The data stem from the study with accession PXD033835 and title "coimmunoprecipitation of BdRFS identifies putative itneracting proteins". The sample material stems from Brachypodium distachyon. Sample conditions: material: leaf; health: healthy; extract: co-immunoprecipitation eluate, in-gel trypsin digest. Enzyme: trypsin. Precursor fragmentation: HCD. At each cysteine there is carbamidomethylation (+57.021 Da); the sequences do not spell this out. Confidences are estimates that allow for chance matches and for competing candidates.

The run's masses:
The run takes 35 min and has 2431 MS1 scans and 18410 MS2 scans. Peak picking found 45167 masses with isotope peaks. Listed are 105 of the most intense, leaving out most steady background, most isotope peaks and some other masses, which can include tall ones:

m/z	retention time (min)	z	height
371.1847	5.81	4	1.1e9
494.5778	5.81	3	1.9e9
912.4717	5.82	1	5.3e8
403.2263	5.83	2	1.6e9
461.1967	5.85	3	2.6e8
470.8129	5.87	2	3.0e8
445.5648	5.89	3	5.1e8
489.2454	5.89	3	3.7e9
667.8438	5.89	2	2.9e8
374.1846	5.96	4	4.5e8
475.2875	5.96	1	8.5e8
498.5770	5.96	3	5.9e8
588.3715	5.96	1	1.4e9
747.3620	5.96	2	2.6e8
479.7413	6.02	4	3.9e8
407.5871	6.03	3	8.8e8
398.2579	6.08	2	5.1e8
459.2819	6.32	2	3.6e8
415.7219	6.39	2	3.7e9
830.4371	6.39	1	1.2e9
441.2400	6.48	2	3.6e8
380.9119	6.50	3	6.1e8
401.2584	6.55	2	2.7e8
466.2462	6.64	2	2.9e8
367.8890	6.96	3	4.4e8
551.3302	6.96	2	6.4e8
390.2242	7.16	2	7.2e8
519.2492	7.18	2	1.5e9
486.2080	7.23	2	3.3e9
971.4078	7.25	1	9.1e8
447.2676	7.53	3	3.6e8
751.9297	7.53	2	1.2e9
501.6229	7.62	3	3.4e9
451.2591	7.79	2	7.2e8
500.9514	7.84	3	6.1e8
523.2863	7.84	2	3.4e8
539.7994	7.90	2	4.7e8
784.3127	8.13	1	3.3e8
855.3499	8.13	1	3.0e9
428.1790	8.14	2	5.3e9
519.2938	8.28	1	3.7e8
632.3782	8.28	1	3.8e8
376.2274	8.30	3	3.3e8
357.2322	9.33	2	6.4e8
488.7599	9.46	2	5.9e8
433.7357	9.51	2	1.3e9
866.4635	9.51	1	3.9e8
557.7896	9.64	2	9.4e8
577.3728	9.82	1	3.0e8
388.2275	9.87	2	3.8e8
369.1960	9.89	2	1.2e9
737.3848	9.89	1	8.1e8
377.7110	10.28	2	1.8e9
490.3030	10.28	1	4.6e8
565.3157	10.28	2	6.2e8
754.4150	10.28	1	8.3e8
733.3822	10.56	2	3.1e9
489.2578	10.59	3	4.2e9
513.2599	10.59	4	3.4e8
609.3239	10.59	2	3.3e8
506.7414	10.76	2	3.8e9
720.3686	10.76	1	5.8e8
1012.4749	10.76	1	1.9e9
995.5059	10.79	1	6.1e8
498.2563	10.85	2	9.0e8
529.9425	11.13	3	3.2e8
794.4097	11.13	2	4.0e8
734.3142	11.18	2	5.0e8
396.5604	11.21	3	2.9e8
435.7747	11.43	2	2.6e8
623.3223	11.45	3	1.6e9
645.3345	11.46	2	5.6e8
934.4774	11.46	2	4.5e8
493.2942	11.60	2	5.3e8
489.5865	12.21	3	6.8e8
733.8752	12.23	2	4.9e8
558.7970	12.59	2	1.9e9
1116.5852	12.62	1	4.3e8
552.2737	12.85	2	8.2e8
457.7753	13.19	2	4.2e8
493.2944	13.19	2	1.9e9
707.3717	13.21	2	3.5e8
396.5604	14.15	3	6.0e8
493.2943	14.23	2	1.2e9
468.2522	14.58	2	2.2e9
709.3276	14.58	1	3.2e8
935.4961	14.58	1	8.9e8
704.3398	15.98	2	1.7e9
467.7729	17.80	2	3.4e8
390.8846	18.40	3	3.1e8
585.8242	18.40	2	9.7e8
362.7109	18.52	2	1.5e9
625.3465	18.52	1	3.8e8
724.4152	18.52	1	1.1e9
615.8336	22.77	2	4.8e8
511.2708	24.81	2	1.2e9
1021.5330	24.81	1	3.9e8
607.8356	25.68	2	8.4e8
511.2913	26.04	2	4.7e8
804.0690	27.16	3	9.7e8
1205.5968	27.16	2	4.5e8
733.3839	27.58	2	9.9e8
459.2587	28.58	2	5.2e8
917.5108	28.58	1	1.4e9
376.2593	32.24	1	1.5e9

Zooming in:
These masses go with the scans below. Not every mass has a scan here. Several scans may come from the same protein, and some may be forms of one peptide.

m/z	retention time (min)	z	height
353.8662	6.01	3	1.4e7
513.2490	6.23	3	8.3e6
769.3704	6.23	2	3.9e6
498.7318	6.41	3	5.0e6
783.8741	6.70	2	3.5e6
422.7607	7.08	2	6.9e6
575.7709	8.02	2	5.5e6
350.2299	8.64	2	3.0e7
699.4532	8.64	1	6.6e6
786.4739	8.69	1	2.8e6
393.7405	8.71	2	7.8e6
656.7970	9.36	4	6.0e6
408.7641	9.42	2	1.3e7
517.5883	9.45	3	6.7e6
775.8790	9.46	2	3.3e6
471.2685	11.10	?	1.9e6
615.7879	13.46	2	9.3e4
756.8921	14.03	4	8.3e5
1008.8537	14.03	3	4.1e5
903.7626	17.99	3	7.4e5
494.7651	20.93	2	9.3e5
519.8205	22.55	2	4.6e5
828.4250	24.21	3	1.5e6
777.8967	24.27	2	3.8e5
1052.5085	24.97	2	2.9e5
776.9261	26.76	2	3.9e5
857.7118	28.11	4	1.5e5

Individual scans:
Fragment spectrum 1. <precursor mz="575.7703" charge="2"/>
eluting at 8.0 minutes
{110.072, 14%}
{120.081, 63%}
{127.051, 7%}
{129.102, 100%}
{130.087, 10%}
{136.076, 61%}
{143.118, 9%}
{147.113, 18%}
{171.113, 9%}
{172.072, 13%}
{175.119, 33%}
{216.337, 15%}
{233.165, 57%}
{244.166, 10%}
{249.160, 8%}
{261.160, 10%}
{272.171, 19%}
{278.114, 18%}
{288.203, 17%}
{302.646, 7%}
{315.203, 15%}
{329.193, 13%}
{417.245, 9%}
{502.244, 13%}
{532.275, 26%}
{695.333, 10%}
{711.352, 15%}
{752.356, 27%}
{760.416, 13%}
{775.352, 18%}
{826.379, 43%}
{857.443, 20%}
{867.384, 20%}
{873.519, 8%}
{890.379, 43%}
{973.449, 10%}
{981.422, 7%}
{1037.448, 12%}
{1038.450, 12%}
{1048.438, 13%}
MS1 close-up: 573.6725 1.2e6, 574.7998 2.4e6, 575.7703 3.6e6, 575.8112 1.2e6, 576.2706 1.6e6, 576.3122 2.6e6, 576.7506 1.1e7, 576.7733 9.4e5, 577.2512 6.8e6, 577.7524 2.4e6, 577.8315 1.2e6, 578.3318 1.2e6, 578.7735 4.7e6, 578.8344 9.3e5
Matched peaks:
175.119 y1
272.171 y2
329.193 y3
302.646 y5 2+
775.352 y7
890.379 y8
1037.448 y9
261.160 b2
711.352 y7-CH4SO
826.379 y8-CH4SO
973.449 y9-CH4SO
233.165 a2
120.081 Imm-F
Proposed peptides: {"IFDGNM[+15.9949]QGPR": 0.99}
Looks chimeric with: NGNDGYDEIR (2+), giving b2 172.072, y2 288.203, y3 417.245, y4 532.275, y5 695.333, y6 752.356, y7 867.384, y8 981.422, y9 1038.450

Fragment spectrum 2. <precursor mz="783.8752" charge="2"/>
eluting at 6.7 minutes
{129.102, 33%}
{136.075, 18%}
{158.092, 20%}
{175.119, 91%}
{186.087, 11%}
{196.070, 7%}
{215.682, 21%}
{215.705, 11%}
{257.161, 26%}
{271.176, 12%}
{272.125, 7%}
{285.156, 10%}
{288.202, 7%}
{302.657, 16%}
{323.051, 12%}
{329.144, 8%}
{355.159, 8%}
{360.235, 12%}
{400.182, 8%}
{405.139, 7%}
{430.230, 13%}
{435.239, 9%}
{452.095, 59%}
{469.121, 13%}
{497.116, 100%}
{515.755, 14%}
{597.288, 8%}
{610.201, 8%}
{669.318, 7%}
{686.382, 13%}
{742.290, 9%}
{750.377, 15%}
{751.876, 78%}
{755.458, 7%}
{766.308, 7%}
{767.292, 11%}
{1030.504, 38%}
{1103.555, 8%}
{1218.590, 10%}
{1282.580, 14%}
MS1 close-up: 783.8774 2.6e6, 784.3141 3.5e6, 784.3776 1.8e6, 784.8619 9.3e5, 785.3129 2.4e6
Matched peaks:
175.119 y1
435.239 y3
750.377 y6
186.087 b3
285.156 b4
400.182 b5
686.382 y6-CH4SO
1218.590 y11-CH4SO
158.092 a3
257.161 a4
751.876 precursor-CH4SO 2+
272.125 int. GVD
329.144 int. GGVD
430.230 int. DKSV
Proposed peptides: {"AGGVDSSDKSVEIM[+15.9949]R": 0.80}

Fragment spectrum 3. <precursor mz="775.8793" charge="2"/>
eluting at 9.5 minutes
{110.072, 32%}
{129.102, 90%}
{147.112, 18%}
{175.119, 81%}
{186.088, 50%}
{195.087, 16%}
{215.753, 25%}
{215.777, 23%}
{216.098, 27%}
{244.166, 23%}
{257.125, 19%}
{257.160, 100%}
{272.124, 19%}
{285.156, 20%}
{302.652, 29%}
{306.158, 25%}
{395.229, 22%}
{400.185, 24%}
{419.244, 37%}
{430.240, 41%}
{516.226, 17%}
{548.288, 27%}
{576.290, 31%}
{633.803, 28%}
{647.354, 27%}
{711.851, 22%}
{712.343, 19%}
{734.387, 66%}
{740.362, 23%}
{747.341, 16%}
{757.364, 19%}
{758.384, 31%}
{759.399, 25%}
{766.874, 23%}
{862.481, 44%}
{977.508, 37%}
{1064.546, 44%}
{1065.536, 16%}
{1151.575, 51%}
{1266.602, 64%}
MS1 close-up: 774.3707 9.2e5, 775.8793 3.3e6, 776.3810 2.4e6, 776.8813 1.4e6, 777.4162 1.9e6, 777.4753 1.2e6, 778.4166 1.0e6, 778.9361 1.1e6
Matched peaks:
175.119 y1
306.158 y2
419.244 y3
548.288 y4
647.354 y5
734.387 y6
862.481 y7
977.508 y8
1064.546 y9
1151.575 y10
576.290 y10 2+
1266.602 y11
633.803 y11 2+
711.851 y13 2+
740.362 y14 2+
186.088 b3
285.156 b4
400.185 b5
257.160 a4
766.874 precursor-H2O 2+
272.124 int. GVD
Proposed peptides: {"AGGVDSSDKSVEIMR": 0.99}

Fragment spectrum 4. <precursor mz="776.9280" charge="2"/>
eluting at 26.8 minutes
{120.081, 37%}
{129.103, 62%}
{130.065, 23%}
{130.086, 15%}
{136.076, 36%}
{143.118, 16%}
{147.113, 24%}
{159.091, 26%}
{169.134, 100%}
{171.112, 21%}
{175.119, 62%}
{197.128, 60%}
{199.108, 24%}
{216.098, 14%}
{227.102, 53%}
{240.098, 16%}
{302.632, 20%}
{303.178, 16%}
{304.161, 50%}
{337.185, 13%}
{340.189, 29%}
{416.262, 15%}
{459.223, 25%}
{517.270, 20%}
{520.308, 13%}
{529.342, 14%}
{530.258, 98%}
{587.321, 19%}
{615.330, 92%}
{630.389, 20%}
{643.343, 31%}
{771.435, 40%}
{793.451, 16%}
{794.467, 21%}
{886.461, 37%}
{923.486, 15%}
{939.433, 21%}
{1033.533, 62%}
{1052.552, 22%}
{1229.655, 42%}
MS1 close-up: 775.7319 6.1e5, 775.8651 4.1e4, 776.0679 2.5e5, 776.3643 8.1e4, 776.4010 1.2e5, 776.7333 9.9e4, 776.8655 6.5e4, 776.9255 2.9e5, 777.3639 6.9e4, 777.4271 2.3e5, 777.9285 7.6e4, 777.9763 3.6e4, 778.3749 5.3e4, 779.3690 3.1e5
Matched peaks:
175.119 y1
304.161 y2
530.258 y4
643.343 y5
771.435 y6
886.461 y7
1033.533 y8
517.270 y8 2+
1229.655 y10
615.330 y10 2+
520.308 b5
197.128 a2
199.108 int. PE-CO
227.102 int. PE
340.189 int. IPE
459.223 int. PVFD
587.321 int. PVFDK
120.081 Imm-F
Proposed peptides: {"[-17.0265]-QIVPVFDKIPEER": 0.99}

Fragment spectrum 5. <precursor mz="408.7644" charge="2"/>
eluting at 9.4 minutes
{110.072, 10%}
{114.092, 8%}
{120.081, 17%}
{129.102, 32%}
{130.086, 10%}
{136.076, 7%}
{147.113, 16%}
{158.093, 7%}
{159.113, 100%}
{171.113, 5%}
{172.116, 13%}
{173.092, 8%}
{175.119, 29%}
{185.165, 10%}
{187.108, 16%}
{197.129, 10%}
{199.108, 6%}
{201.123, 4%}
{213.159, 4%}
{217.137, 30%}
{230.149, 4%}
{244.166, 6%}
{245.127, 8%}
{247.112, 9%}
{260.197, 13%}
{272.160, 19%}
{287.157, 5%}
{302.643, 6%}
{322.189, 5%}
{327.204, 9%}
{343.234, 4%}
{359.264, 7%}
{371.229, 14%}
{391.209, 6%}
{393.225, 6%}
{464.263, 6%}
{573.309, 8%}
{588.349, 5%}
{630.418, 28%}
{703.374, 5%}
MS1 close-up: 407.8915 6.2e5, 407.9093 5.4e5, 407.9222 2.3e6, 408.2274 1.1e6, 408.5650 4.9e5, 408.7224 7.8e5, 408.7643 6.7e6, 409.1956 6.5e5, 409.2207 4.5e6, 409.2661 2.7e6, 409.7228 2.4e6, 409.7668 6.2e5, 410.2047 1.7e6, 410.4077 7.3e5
Matched peaks:
147.113 y1
260.197 y2
359.264 y3
630.418 y6
187.108 b2
129.102 y1-H2O
130.086 y1-NH3
159.113 a2
272.160 int. VTA
371.229 int. VTAV
Proposed peptides: {"SVTAVVIK": 0.60}

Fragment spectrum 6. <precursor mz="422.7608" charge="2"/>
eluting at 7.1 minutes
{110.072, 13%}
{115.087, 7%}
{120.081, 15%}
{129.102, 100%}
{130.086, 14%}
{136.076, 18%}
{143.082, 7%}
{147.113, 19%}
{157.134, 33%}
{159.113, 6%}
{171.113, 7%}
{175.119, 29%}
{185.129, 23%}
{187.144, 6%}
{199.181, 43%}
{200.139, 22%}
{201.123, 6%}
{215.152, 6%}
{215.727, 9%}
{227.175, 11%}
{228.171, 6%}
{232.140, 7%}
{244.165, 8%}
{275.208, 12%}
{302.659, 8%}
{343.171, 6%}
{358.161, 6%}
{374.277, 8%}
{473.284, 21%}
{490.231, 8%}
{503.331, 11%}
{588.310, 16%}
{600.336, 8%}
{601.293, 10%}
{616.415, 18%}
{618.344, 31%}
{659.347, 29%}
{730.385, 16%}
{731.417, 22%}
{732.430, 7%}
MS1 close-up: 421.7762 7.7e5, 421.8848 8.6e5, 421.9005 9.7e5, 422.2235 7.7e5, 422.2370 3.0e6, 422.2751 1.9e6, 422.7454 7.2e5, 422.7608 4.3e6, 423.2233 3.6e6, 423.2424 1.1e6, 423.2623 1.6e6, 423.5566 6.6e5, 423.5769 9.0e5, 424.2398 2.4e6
Matched peaks:
147.113 y1
374.277 y3
618.344 y5
731.417 y6
227.175 b2
129.102 y1-H2O
130.086 y1-NH3
228.171 y2-H2O
600.336 y5-H2O
199.181 a2
358.161 int. LED
Proposed peptides: {"LLEDKVK": 0.75}

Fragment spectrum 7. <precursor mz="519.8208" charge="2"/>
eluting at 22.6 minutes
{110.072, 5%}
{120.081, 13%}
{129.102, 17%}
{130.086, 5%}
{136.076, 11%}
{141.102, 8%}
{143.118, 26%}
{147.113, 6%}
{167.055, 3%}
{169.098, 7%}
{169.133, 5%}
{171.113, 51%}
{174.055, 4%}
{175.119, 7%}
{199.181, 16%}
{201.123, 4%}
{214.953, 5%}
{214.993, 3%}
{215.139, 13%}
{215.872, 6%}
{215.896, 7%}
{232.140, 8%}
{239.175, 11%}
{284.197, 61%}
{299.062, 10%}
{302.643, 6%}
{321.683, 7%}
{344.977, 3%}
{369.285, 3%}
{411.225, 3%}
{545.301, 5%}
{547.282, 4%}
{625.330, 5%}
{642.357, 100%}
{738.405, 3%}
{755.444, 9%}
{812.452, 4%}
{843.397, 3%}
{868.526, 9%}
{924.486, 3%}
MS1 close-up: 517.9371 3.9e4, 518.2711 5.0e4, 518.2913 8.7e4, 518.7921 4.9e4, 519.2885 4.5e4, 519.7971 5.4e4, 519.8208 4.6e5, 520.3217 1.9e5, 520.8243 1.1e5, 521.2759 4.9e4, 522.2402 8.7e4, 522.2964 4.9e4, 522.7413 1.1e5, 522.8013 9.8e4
Matched peaks:
175.119 y1
232.140 y2
545.301 y5
642.357 y6
321.683 y6 2+
755.444 y7
868.526 y8
171.113 b2
284.197 b3
625.330 y6-NH3
143.118 a2
141.102 int. PA-CO
169.098 int. PA
411.225 int. PALE
Proposed peptides: {"AVLIPALEGR": 0.95}

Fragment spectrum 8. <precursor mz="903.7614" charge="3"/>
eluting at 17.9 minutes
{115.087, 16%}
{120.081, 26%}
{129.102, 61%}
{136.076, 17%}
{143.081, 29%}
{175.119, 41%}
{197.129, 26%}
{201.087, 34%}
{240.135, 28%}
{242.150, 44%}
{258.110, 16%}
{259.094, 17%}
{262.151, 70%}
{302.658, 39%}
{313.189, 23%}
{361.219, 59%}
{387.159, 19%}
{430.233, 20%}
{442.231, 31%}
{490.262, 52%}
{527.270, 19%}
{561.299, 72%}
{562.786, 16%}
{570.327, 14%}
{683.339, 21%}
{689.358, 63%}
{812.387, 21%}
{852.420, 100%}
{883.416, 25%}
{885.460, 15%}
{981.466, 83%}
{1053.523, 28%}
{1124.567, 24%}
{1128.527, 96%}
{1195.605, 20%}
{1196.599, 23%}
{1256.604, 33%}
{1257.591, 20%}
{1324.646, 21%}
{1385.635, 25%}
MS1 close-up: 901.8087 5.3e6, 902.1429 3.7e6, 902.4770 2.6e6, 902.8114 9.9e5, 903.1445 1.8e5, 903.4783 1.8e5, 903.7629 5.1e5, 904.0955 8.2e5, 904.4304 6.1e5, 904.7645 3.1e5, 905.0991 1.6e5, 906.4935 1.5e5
Matched peaks:
175.119 y1
262.151 y2
361.219 y3
490.262 y4
561.299 y5
689.358 y6
852.420 y7
981.466 y8
1128.527 y9
1256.604 y10
1385.635 y11
143.081 b2
242.150 b3
313.189 b4
442.231 b5
570.327 b6
1053.523 b11
527.270 b11 2+
1124.567 b12
562.786 b12 2+
1195.605 b13
1324.646 b14
115.087 a2
201.087 int. AE
258.110 int. EQ
259.094 int. EE
120.081 Imm-F
136.076 Imm-Y
1196.599 b13 iso1
Proposed peptides: {"AAVAEKPAGEEAAEEQFEYQAEVSR": 0.99}

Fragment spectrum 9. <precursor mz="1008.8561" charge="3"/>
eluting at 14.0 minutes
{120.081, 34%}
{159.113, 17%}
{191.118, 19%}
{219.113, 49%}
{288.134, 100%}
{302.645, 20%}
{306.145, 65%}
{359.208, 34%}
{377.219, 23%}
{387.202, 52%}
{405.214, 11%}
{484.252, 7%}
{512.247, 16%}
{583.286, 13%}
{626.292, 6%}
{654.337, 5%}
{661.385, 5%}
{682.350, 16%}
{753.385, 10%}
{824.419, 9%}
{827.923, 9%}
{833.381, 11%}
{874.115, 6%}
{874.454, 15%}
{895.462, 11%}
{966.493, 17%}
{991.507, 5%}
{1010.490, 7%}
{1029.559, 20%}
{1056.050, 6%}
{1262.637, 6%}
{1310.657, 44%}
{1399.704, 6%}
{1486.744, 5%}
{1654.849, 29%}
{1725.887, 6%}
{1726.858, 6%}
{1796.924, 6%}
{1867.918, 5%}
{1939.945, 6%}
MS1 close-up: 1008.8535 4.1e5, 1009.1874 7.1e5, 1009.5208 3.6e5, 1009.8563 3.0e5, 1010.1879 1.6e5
Matched peaks:
661.385 y5
1029.559 y9
1399.704 y15
1486.744 y16
1654.849 y18
827.923 y18 2+
1725.887 y19
1867.918 y21
219.113 b2
306.145 b3
405.214 b4
1796.924 b23
1310.657 b32 2+
288.134 b3-H2O
387.202 b4-H2O
484.252 b5-H2O
191.118 a2
377.219 a4
120.081 Imm-F
Proposed peptides: {"FASVPSGGGGVAVAAAAPASGGGGAAPAAEKKEEK": 0.90}

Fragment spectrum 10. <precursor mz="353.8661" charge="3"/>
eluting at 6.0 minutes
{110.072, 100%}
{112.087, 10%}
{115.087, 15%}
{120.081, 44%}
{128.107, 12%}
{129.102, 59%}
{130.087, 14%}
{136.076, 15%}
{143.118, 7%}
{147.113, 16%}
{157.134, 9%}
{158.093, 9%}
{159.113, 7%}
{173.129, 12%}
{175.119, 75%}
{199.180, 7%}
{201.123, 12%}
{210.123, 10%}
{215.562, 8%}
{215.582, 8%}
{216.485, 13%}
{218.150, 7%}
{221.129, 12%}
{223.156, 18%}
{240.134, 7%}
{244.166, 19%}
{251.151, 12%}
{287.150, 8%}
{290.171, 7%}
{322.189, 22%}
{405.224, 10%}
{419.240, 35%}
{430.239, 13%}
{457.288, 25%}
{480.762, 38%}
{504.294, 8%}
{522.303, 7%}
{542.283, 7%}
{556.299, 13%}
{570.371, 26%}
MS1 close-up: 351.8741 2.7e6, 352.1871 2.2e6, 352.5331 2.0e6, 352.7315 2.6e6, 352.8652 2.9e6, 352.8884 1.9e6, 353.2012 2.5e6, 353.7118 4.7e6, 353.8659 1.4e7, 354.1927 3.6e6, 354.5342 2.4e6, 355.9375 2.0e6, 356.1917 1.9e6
Matched peaks:
175.119 y1
322.189 y2
419.240 y3
210.123 y3 2+
556.299 y4
430.239 y6 2+
480.762 y7 2+
201.123 b2
504.294 b4
158.093 y1-NH3
173.129 a2
405.224 int. TFR
542.283 int. TFRH
110.072 Imm-H
112.087 Imm-R-NH3
120.081 Imm-F
Proposed peptides: {"VTFRHPFR": 0.99}

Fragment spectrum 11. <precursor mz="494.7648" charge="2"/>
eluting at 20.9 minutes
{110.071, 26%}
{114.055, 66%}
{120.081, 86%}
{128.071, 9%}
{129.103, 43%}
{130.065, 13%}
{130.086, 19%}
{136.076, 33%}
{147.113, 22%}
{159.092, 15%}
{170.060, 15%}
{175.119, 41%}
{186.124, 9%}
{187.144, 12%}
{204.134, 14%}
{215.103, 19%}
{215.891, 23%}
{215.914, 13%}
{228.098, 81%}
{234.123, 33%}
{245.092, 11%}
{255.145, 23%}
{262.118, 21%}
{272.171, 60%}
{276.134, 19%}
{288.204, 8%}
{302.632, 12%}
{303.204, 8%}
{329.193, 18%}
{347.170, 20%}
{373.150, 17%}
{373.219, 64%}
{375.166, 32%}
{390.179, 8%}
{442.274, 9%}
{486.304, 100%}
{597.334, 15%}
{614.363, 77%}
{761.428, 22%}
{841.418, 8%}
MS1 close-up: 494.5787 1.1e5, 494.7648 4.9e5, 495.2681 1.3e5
Matched peaks:
175.119 y1
272.171 y2
373.219 y3
486.304 y4
614.363 y5
761.428 y6
114.055 b1
228.098 b2
375.166 b3
255.145 y2-NH3
597.334 y5-NH3
347.170 a3
234.123 int. NF-CO
262.118 int. NF
276.134 int. FQ
390.179 int. NFQ
120.081 Imm-F
Proposed peptides: {"[+42.0106]-ANFQITPR": 0.99}

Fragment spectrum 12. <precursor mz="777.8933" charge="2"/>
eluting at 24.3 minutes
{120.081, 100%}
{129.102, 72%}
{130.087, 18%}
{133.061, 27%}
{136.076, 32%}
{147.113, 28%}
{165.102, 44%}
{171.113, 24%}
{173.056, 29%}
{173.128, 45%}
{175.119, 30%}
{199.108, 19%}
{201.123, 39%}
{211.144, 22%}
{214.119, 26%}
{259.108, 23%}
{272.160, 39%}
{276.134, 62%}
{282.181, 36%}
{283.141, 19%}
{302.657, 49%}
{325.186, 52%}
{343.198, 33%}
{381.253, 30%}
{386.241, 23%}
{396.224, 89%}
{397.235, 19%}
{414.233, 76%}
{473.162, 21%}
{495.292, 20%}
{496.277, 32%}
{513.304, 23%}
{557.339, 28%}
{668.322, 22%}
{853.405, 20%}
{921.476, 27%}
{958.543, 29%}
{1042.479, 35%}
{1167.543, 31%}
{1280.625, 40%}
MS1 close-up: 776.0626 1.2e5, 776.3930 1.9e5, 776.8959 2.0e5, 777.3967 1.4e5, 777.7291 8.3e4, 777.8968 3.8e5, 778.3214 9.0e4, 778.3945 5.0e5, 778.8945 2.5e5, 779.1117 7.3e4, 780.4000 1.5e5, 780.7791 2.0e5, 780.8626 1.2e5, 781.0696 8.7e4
Matched peaks:
133.061 y1
1042.479 y11
201.123 b2
272.160 b3
343.198 b4
414.233 b5
513.304 b6
173.056 y2-NH3
473.162 y5-NH3
325.186 b4-H2O
396.224 b5-H2O
495.292 b6-H2O
173.128 a2
386.241 a5
214.119 int. AAA
282.181 int. PLA
496.277 int. PLAVD
Proposed peptides: {"SLAAAVPLAVDGDNAGN": 0.90}

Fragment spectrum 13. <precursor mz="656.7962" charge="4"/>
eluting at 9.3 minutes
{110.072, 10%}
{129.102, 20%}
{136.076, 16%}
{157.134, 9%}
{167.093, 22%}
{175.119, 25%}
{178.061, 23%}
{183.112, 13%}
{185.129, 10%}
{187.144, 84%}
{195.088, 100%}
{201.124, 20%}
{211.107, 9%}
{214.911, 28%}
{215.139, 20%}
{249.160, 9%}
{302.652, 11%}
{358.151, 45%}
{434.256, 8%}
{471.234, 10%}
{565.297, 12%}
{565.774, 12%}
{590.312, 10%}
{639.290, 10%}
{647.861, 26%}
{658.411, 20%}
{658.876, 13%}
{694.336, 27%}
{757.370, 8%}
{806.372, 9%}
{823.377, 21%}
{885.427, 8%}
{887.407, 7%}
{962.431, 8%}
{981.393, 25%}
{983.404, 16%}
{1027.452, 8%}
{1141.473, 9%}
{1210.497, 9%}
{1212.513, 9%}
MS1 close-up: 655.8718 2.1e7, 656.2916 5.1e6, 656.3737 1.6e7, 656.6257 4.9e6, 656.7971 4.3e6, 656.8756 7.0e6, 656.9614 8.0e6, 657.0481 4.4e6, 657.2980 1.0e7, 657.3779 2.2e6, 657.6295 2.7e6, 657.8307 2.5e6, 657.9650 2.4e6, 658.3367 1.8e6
Matched peaks:
590.312 y5
962.431 y17 2+
215.139 b2
129.102 y1-H2O
187.144 a2
Proposed peptides: {"TIEVEEDEESKEGEEATEGEKEK": 0.60}

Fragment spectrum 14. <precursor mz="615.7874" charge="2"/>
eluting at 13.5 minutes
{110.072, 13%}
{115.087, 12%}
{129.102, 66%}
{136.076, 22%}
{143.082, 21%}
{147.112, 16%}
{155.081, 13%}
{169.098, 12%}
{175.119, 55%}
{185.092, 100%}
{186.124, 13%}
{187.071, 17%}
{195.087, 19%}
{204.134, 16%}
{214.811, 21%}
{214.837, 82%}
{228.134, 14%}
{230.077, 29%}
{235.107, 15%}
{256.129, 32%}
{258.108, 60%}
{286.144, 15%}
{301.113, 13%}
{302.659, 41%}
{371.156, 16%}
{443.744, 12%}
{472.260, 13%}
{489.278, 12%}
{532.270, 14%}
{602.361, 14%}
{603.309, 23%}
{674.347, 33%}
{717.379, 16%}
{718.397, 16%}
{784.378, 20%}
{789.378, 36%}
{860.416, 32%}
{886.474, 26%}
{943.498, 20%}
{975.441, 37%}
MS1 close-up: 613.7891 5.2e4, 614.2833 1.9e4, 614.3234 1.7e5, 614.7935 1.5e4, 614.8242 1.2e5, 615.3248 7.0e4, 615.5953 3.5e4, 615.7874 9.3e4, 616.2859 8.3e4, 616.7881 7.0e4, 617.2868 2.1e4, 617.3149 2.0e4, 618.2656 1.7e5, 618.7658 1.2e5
Matched peaks:
175.119 y1
532.270 y4
603.309 y5
674.347 y6
789.378 y7
860.416 y8
975.441 y9
185.092 b2
256.129 b3
371.156 b4
228.134 a3
258.108 int. AAD
Proposed peptides: {"[+42.0106]-AAADADAAEVER": 0.99}

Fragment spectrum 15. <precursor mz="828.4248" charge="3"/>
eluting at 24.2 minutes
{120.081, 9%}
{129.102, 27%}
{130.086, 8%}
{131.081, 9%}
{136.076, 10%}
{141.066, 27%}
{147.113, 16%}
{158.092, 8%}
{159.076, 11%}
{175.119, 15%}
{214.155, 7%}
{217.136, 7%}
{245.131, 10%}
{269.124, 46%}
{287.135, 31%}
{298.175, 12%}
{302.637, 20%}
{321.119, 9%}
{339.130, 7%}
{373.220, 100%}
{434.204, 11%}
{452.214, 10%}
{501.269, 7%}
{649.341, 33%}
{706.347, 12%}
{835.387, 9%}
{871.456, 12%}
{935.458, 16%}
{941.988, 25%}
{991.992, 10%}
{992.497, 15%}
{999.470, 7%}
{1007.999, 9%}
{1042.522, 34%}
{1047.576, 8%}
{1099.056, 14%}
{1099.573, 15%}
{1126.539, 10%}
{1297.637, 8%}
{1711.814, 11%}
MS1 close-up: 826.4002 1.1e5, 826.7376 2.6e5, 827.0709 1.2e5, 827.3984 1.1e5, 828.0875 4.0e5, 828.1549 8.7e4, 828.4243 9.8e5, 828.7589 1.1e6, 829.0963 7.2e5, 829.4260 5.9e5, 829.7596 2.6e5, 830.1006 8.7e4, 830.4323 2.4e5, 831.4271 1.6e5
Matched peaks:
175.119 y1
373.220 y3
706.347 y6
835.387 y7
1126.539 y9
935.458 y15 2+
991.992 y16 2+
1042.522 y17 2+
1099.056 y18 2+
159.076 b2
287.135 b3
501.269 b5
158.092 y1-NH3
141.066 b2-H2O
269.124 b3-H2O
131.081 a2
120.081 Imm-F
136.076 Imm-Y
992.497 y16 2+ iso1
Proposed peptides: {"GTQITLFLRPDDKYEFADPTR": 0.99}

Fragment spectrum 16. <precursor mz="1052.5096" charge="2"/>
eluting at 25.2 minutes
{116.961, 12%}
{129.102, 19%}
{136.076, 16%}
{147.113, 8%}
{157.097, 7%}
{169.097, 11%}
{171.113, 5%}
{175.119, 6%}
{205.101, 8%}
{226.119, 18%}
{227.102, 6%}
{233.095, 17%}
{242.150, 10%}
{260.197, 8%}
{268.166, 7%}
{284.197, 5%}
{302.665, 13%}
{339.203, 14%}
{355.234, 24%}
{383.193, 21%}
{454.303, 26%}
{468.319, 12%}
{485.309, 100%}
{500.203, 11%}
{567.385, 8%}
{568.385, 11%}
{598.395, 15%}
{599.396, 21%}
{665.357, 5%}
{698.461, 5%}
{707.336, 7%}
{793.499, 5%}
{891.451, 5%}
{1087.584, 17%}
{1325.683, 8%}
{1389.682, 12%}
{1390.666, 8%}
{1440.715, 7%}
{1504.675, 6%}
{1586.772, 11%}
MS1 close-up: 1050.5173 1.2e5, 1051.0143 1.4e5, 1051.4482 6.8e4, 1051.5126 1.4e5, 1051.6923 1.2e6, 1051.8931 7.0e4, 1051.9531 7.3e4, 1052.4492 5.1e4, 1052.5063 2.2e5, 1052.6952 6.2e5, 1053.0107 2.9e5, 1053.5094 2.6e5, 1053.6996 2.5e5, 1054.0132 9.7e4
Matched peaks:
147.113 y1
707.336 y7
891.451 y9
1087.584 y11
1586.772 y16
233.095 b2
129.102 y1-H2O
205.101 a2
Proposed peptides: {"TMVDAPEGTDPVAIDLGSMGK": 0.90}

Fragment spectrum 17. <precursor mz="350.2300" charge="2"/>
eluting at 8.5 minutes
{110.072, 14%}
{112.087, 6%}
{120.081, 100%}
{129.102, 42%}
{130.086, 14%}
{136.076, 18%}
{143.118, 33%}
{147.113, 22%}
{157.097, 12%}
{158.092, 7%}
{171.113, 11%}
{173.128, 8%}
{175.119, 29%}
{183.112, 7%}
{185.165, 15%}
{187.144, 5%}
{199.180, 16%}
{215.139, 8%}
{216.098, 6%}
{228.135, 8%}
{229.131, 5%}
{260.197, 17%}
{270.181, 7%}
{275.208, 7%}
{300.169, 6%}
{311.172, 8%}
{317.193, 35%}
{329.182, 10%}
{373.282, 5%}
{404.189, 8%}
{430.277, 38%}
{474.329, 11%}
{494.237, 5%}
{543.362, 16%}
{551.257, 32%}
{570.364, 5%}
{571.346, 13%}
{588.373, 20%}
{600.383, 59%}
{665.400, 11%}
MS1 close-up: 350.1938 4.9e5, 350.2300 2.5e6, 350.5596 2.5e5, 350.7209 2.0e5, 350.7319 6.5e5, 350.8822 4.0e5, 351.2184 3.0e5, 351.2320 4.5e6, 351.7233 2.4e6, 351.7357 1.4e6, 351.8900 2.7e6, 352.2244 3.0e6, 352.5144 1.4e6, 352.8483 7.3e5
Matched peaks:
175.119 y1
317.193 y3
430.277 y4
543.362 y5
600.383 y6
157.097 b2
270.181 b3
158.092 y1-NH3
229.131 y2-NH3
300.169 y3-NH3
129.102 a2
112.087 Imm-R-NH3
Proposed peptides: {"VGLIAAR": 0.85}

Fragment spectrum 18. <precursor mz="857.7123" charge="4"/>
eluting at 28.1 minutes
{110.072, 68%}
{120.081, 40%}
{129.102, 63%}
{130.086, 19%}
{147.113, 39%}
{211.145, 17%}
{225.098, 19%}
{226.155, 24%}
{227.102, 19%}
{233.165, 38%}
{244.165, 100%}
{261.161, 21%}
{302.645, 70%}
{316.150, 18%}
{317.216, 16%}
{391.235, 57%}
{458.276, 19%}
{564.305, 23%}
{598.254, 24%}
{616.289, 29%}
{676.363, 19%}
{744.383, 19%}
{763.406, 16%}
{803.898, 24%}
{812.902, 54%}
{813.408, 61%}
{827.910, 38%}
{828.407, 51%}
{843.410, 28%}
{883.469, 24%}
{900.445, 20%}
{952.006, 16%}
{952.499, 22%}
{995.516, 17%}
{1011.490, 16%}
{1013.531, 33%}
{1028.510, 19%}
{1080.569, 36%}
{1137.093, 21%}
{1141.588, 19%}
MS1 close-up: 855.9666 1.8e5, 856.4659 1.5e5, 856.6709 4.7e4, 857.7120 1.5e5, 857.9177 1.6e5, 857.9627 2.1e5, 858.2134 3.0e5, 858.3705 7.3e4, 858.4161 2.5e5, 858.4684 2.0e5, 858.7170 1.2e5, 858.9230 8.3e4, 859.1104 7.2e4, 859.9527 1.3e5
Matched peaks:
147.113 y1
244.165 y2
391.235 y3
676.363 y6
900.445 y8
1028.510 y9
1141.588 y10
883.469 y16 2+
952.006 y17 2+
995.516 y18 2+
1080.569 y20 2+
1137.093 y21 2+
261.161 b2
616.289 b5
744.383 b6
763.406 b14 2+
129.102 y1-H2O
130.086 y1-NH3
226.155 y2-H2O
1011.490 y9-NH3
233.165 a2
225.098 int. SH
110.072 Imm-H
120.081 Imm-F
Proposed peptides: {"IFSHMKPNSILGLSHGFLLGHLQSHGLDFPK": 0.99}

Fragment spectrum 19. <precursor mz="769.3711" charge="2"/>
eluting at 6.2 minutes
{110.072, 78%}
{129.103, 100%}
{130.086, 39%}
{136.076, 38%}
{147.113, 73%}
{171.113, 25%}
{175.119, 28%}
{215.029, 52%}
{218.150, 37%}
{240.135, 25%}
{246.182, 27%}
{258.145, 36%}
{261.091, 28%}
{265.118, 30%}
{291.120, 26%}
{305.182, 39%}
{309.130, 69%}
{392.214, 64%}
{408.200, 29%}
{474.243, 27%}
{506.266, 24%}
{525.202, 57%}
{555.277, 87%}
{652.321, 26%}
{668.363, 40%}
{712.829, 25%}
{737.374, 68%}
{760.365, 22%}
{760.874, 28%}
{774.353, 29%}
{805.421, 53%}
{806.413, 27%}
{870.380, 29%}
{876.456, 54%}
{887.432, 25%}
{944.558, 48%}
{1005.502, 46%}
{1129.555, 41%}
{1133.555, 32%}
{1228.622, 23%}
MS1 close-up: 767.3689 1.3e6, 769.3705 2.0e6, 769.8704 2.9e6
Matched peaks:
147.113 y1
218.150 y2
305.182 y3
392.214 y4
555.277 y5
668.363 y6
805.421 y7
876.456 y8
1005.502 y9
1133.555 y10
712.829 y13 2+
171.113 b2
258.145 b3
870.380 b8
129.103 y1-H2O
130.086 y1-NH3
240.135 b3-H2O
737.374 precursor-CH4SO 2+
760.365 precursor-H2O 2+
110.072 Imm-H
136.076 Imm-Y
760.874 precursor-H2O 2+ iso1
Proposed peptides: {"LGSM[+15.9949]QEAHIYSSAK": 0.99}

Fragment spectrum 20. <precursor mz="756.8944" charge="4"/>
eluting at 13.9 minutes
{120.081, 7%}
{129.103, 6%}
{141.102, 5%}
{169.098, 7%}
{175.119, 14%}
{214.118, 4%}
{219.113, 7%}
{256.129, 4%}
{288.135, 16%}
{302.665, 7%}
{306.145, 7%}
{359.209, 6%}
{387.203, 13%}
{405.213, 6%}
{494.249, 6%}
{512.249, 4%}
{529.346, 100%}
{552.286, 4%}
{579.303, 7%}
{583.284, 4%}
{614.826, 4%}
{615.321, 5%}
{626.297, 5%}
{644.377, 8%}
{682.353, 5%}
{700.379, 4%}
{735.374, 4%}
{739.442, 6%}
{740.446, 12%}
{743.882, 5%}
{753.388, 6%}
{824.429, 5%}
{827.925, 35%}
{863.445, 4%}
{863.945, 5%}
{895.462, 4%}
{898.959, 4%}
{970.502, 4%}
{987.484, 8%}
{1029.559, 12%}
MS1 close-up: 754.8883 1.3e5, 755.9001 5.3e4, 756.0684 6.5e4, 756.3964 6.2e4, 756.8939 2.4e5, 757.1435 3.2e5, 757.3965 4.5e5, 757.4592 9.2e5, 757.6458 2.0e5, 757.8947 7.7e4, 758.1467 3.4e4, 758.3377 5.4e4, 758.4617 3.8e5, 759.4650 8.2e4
Same neutral mass as scan 9, in a different charge state and at about the same time. The peaks in common include that scan's b2, b3, b4, y9 and y18 2+.
Matched peaks:
1029.559 y9
614.826 y12 2+
743.882 y16 2+
827.925 y18 2+
552.286 y18 3+
863.445 y19 2+
898.959 y20 2+
219.113 b2
306.145 b3
405.213 b4
987.484 b12
129.103 y1-H2O
735.374 y16-NH3 2+
288.135 b3-H2O
387.203 b4-H2O
214.118 int. GGV
256.129 int. PAS
120.081 Imm-F
863.945 y19 2+ iso1
Proposed peptides: {"FASVPSGGGGVAVAAAAPASGGGGAAPAAEKKEEK": 0.90}

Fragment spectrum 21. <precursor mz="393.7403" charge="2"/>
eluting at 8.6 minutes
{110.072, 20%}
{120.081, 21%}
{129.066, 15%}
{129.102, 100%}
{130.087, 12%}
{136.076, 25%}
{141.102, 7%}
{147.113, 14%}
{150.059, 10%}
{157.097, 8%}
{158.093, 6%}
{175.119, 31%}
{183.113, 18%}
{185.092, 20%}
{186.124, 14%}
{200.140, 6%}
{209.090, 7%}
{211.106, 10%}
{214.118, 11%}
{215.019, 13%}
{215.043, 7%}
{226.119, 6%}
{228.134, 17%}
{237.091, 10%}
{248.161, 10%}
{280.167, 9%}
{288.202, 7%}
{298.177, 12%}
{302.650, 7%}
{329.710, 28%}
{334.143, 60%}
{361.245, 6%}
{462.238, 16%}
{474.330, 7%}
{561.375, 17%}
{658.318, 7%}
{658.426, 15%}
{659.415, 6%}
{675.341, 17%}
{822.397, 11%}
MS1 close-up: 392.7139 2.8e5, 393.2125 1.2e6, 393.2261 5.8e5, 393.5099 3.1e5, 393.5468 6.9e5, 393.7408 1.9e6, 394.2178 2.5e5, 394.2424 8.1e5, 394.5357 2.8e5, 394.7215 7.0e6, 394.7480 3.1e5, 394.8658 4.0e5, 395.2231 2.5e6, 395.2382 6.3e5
Matched peaks:
147.113 y1
248.161 y2
361.245 y3
474.330 y4
329.710 y6 2+
129.066 b2
226.119 b3
129.102 y1-H2O
130.087 y1-NH3
Proposed peptides: {"GAPSLLTK": 0.95}

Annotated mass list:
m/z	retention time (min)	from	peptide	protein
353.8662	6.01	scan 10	VTFRHPFR	Uncharacterized protein (I1IHC0)
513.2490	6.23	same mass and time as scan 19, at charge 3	LGSM[+15.9949]QEAHIYSSAK	Beta-galactosidase (A0A0Q3L2U5)
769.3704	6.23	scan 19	LGSM[+15.9949]QEAHIYSSAK	Beta-galactosidase (A0A0Q3L2U5)
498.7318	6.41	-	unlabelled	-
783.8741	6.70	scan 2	AGGVDSSDKSVEIM[+15.9949]R (uncertain)	Ferredoxin-thioredoxin reductase catalytic chain, chloroplastic (I1HVX5), if the peptide is right
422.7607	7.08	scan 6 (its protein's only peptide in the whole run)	LLEDKVK (uncertain)	PHD-type domain-containing protein (A0A0Q3EJV3), if the peptide is right (rests on one peptide)
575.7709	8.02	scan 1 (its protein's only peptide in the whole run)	IFDGNM[+15.9949]QGPR	Carboxypeptidase (I1IBV5) (rests on one peptide)
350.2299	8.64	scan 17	VGLIAAR	Uncharacterized protein (I1IHC0)
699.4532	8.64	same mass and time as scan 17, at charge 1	VGLIAAR	Uncharacterized protein (I1IHC0)
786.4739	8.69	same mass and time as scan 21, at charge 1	GAPSLLTK	Dirigent protein (I1ITH7)
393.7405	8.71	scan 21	GAPSLLTK	Dirigent protein (I1ITH7)
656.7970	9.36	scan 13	TIEVEEDEESKEGEEATEGEKEK (uncertain)	Histidine kinase/HSP90-like ATPase domain-containing protein (I1I838), if the peptide is right
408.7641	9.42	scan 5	SVTAVVIK (uncertain)	Ferredoxin-thioredoxin reductase catalytic chain, chloroplastic (I1HVX5), if the peptide is right
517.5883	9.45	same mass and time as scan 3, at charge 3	AGGVDSSDKSVEIMR	Ferredoxin-thioredoxin reductase catalytic chain, chloroplastic (I1HVX5)
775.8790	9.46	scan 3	AGGVDSSDKSVEIMR	Ferredoxin-thioredoxin reductase catalytic chain, chloroplastic (I1HVX5)
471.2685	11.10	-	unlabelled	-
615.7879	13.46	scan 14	[+42.0106]-AAADADAAEVER	Apoptosis inhibitor 5 (I1HZT3)
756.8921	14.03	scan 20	FASVPSGGGGVAVAAAAPASGGGGAAPAAEKKEEK	60S acidic ribosomal protein P2A (I1IXG5)
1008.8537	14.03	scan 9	FASVPSGGGGVAVAAAAPASGGGGAAPAAEKKEEK	60S acidic ribosomal protein P2A (I1IXG5)
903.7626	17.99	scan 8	AAVAEKPAGEEAAEEQFEYQAEVSR	Histidine kinase/HSP90-like ATPase domain-containing protein (I1I838)
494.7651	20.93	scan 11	[+42.0106]-ANFQITPR	Dirigent protein (I1ITH7)
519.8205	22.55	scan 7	AVLIPALEGR	RNA helicase (I1GLD2)
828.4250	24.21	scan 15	GTQITLFLRPDDKYEFADPTR	Histidine kinase/HSP90-like ATPase domain-containing protein (I1I838)
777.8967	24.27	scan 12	SLAAAVPLAVDGDNAGN	Sucrose synthase (I1H037)
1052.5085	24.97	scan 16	TMVDAPEGTDPVAIDLGSMGK	Beta-galactosidase (A0A0Q3L2U5)
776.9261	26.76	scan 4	[-17.0265]-QIVPVFDKIPEER	Apoptosis inhibitor 5 (I1HZT3)
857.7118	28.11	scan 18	IFSHMKPNSILGLSHGFLLGHLQSHGLDFPK	Ketol-acid reductoisomerase (I1HG69)

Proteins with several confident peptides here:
- Scans 4 and 14: 2 peptides of Apoptosis inhibitor 5 (LOC100823586, I1HZT3). These scans cover residues 2-13 and 277-289 of its 543 residues.
- Scans 8 and 15: 2 peptides of Histidine kinase/HSP90-like ATPase domain-containing protein (LOC100825024, I1I838). These scans cover residues 62-86 and 249-269 of its 783 residues. Scan 13 may belong here too.
- Scans 10 and 17: 2 peptides of Uncharacterized protein (LOC100835896, I1IHC0). These scans cover residues 61-68 and 235-241 of its 261 residues.
- Scans 11 and 21: 2 peptides of Dirigent protein (LOC100826914, I1ITH7). These scans cover residues 2-9 and 155-162 of its 303 residues.
- Scans 16 and 19: 2 peptides of Beta-galactosidase (BRADI_4g07990v3, A0A0Q3L2U5). These scans cover residues 411-424 and 706-726 of its 936 residues.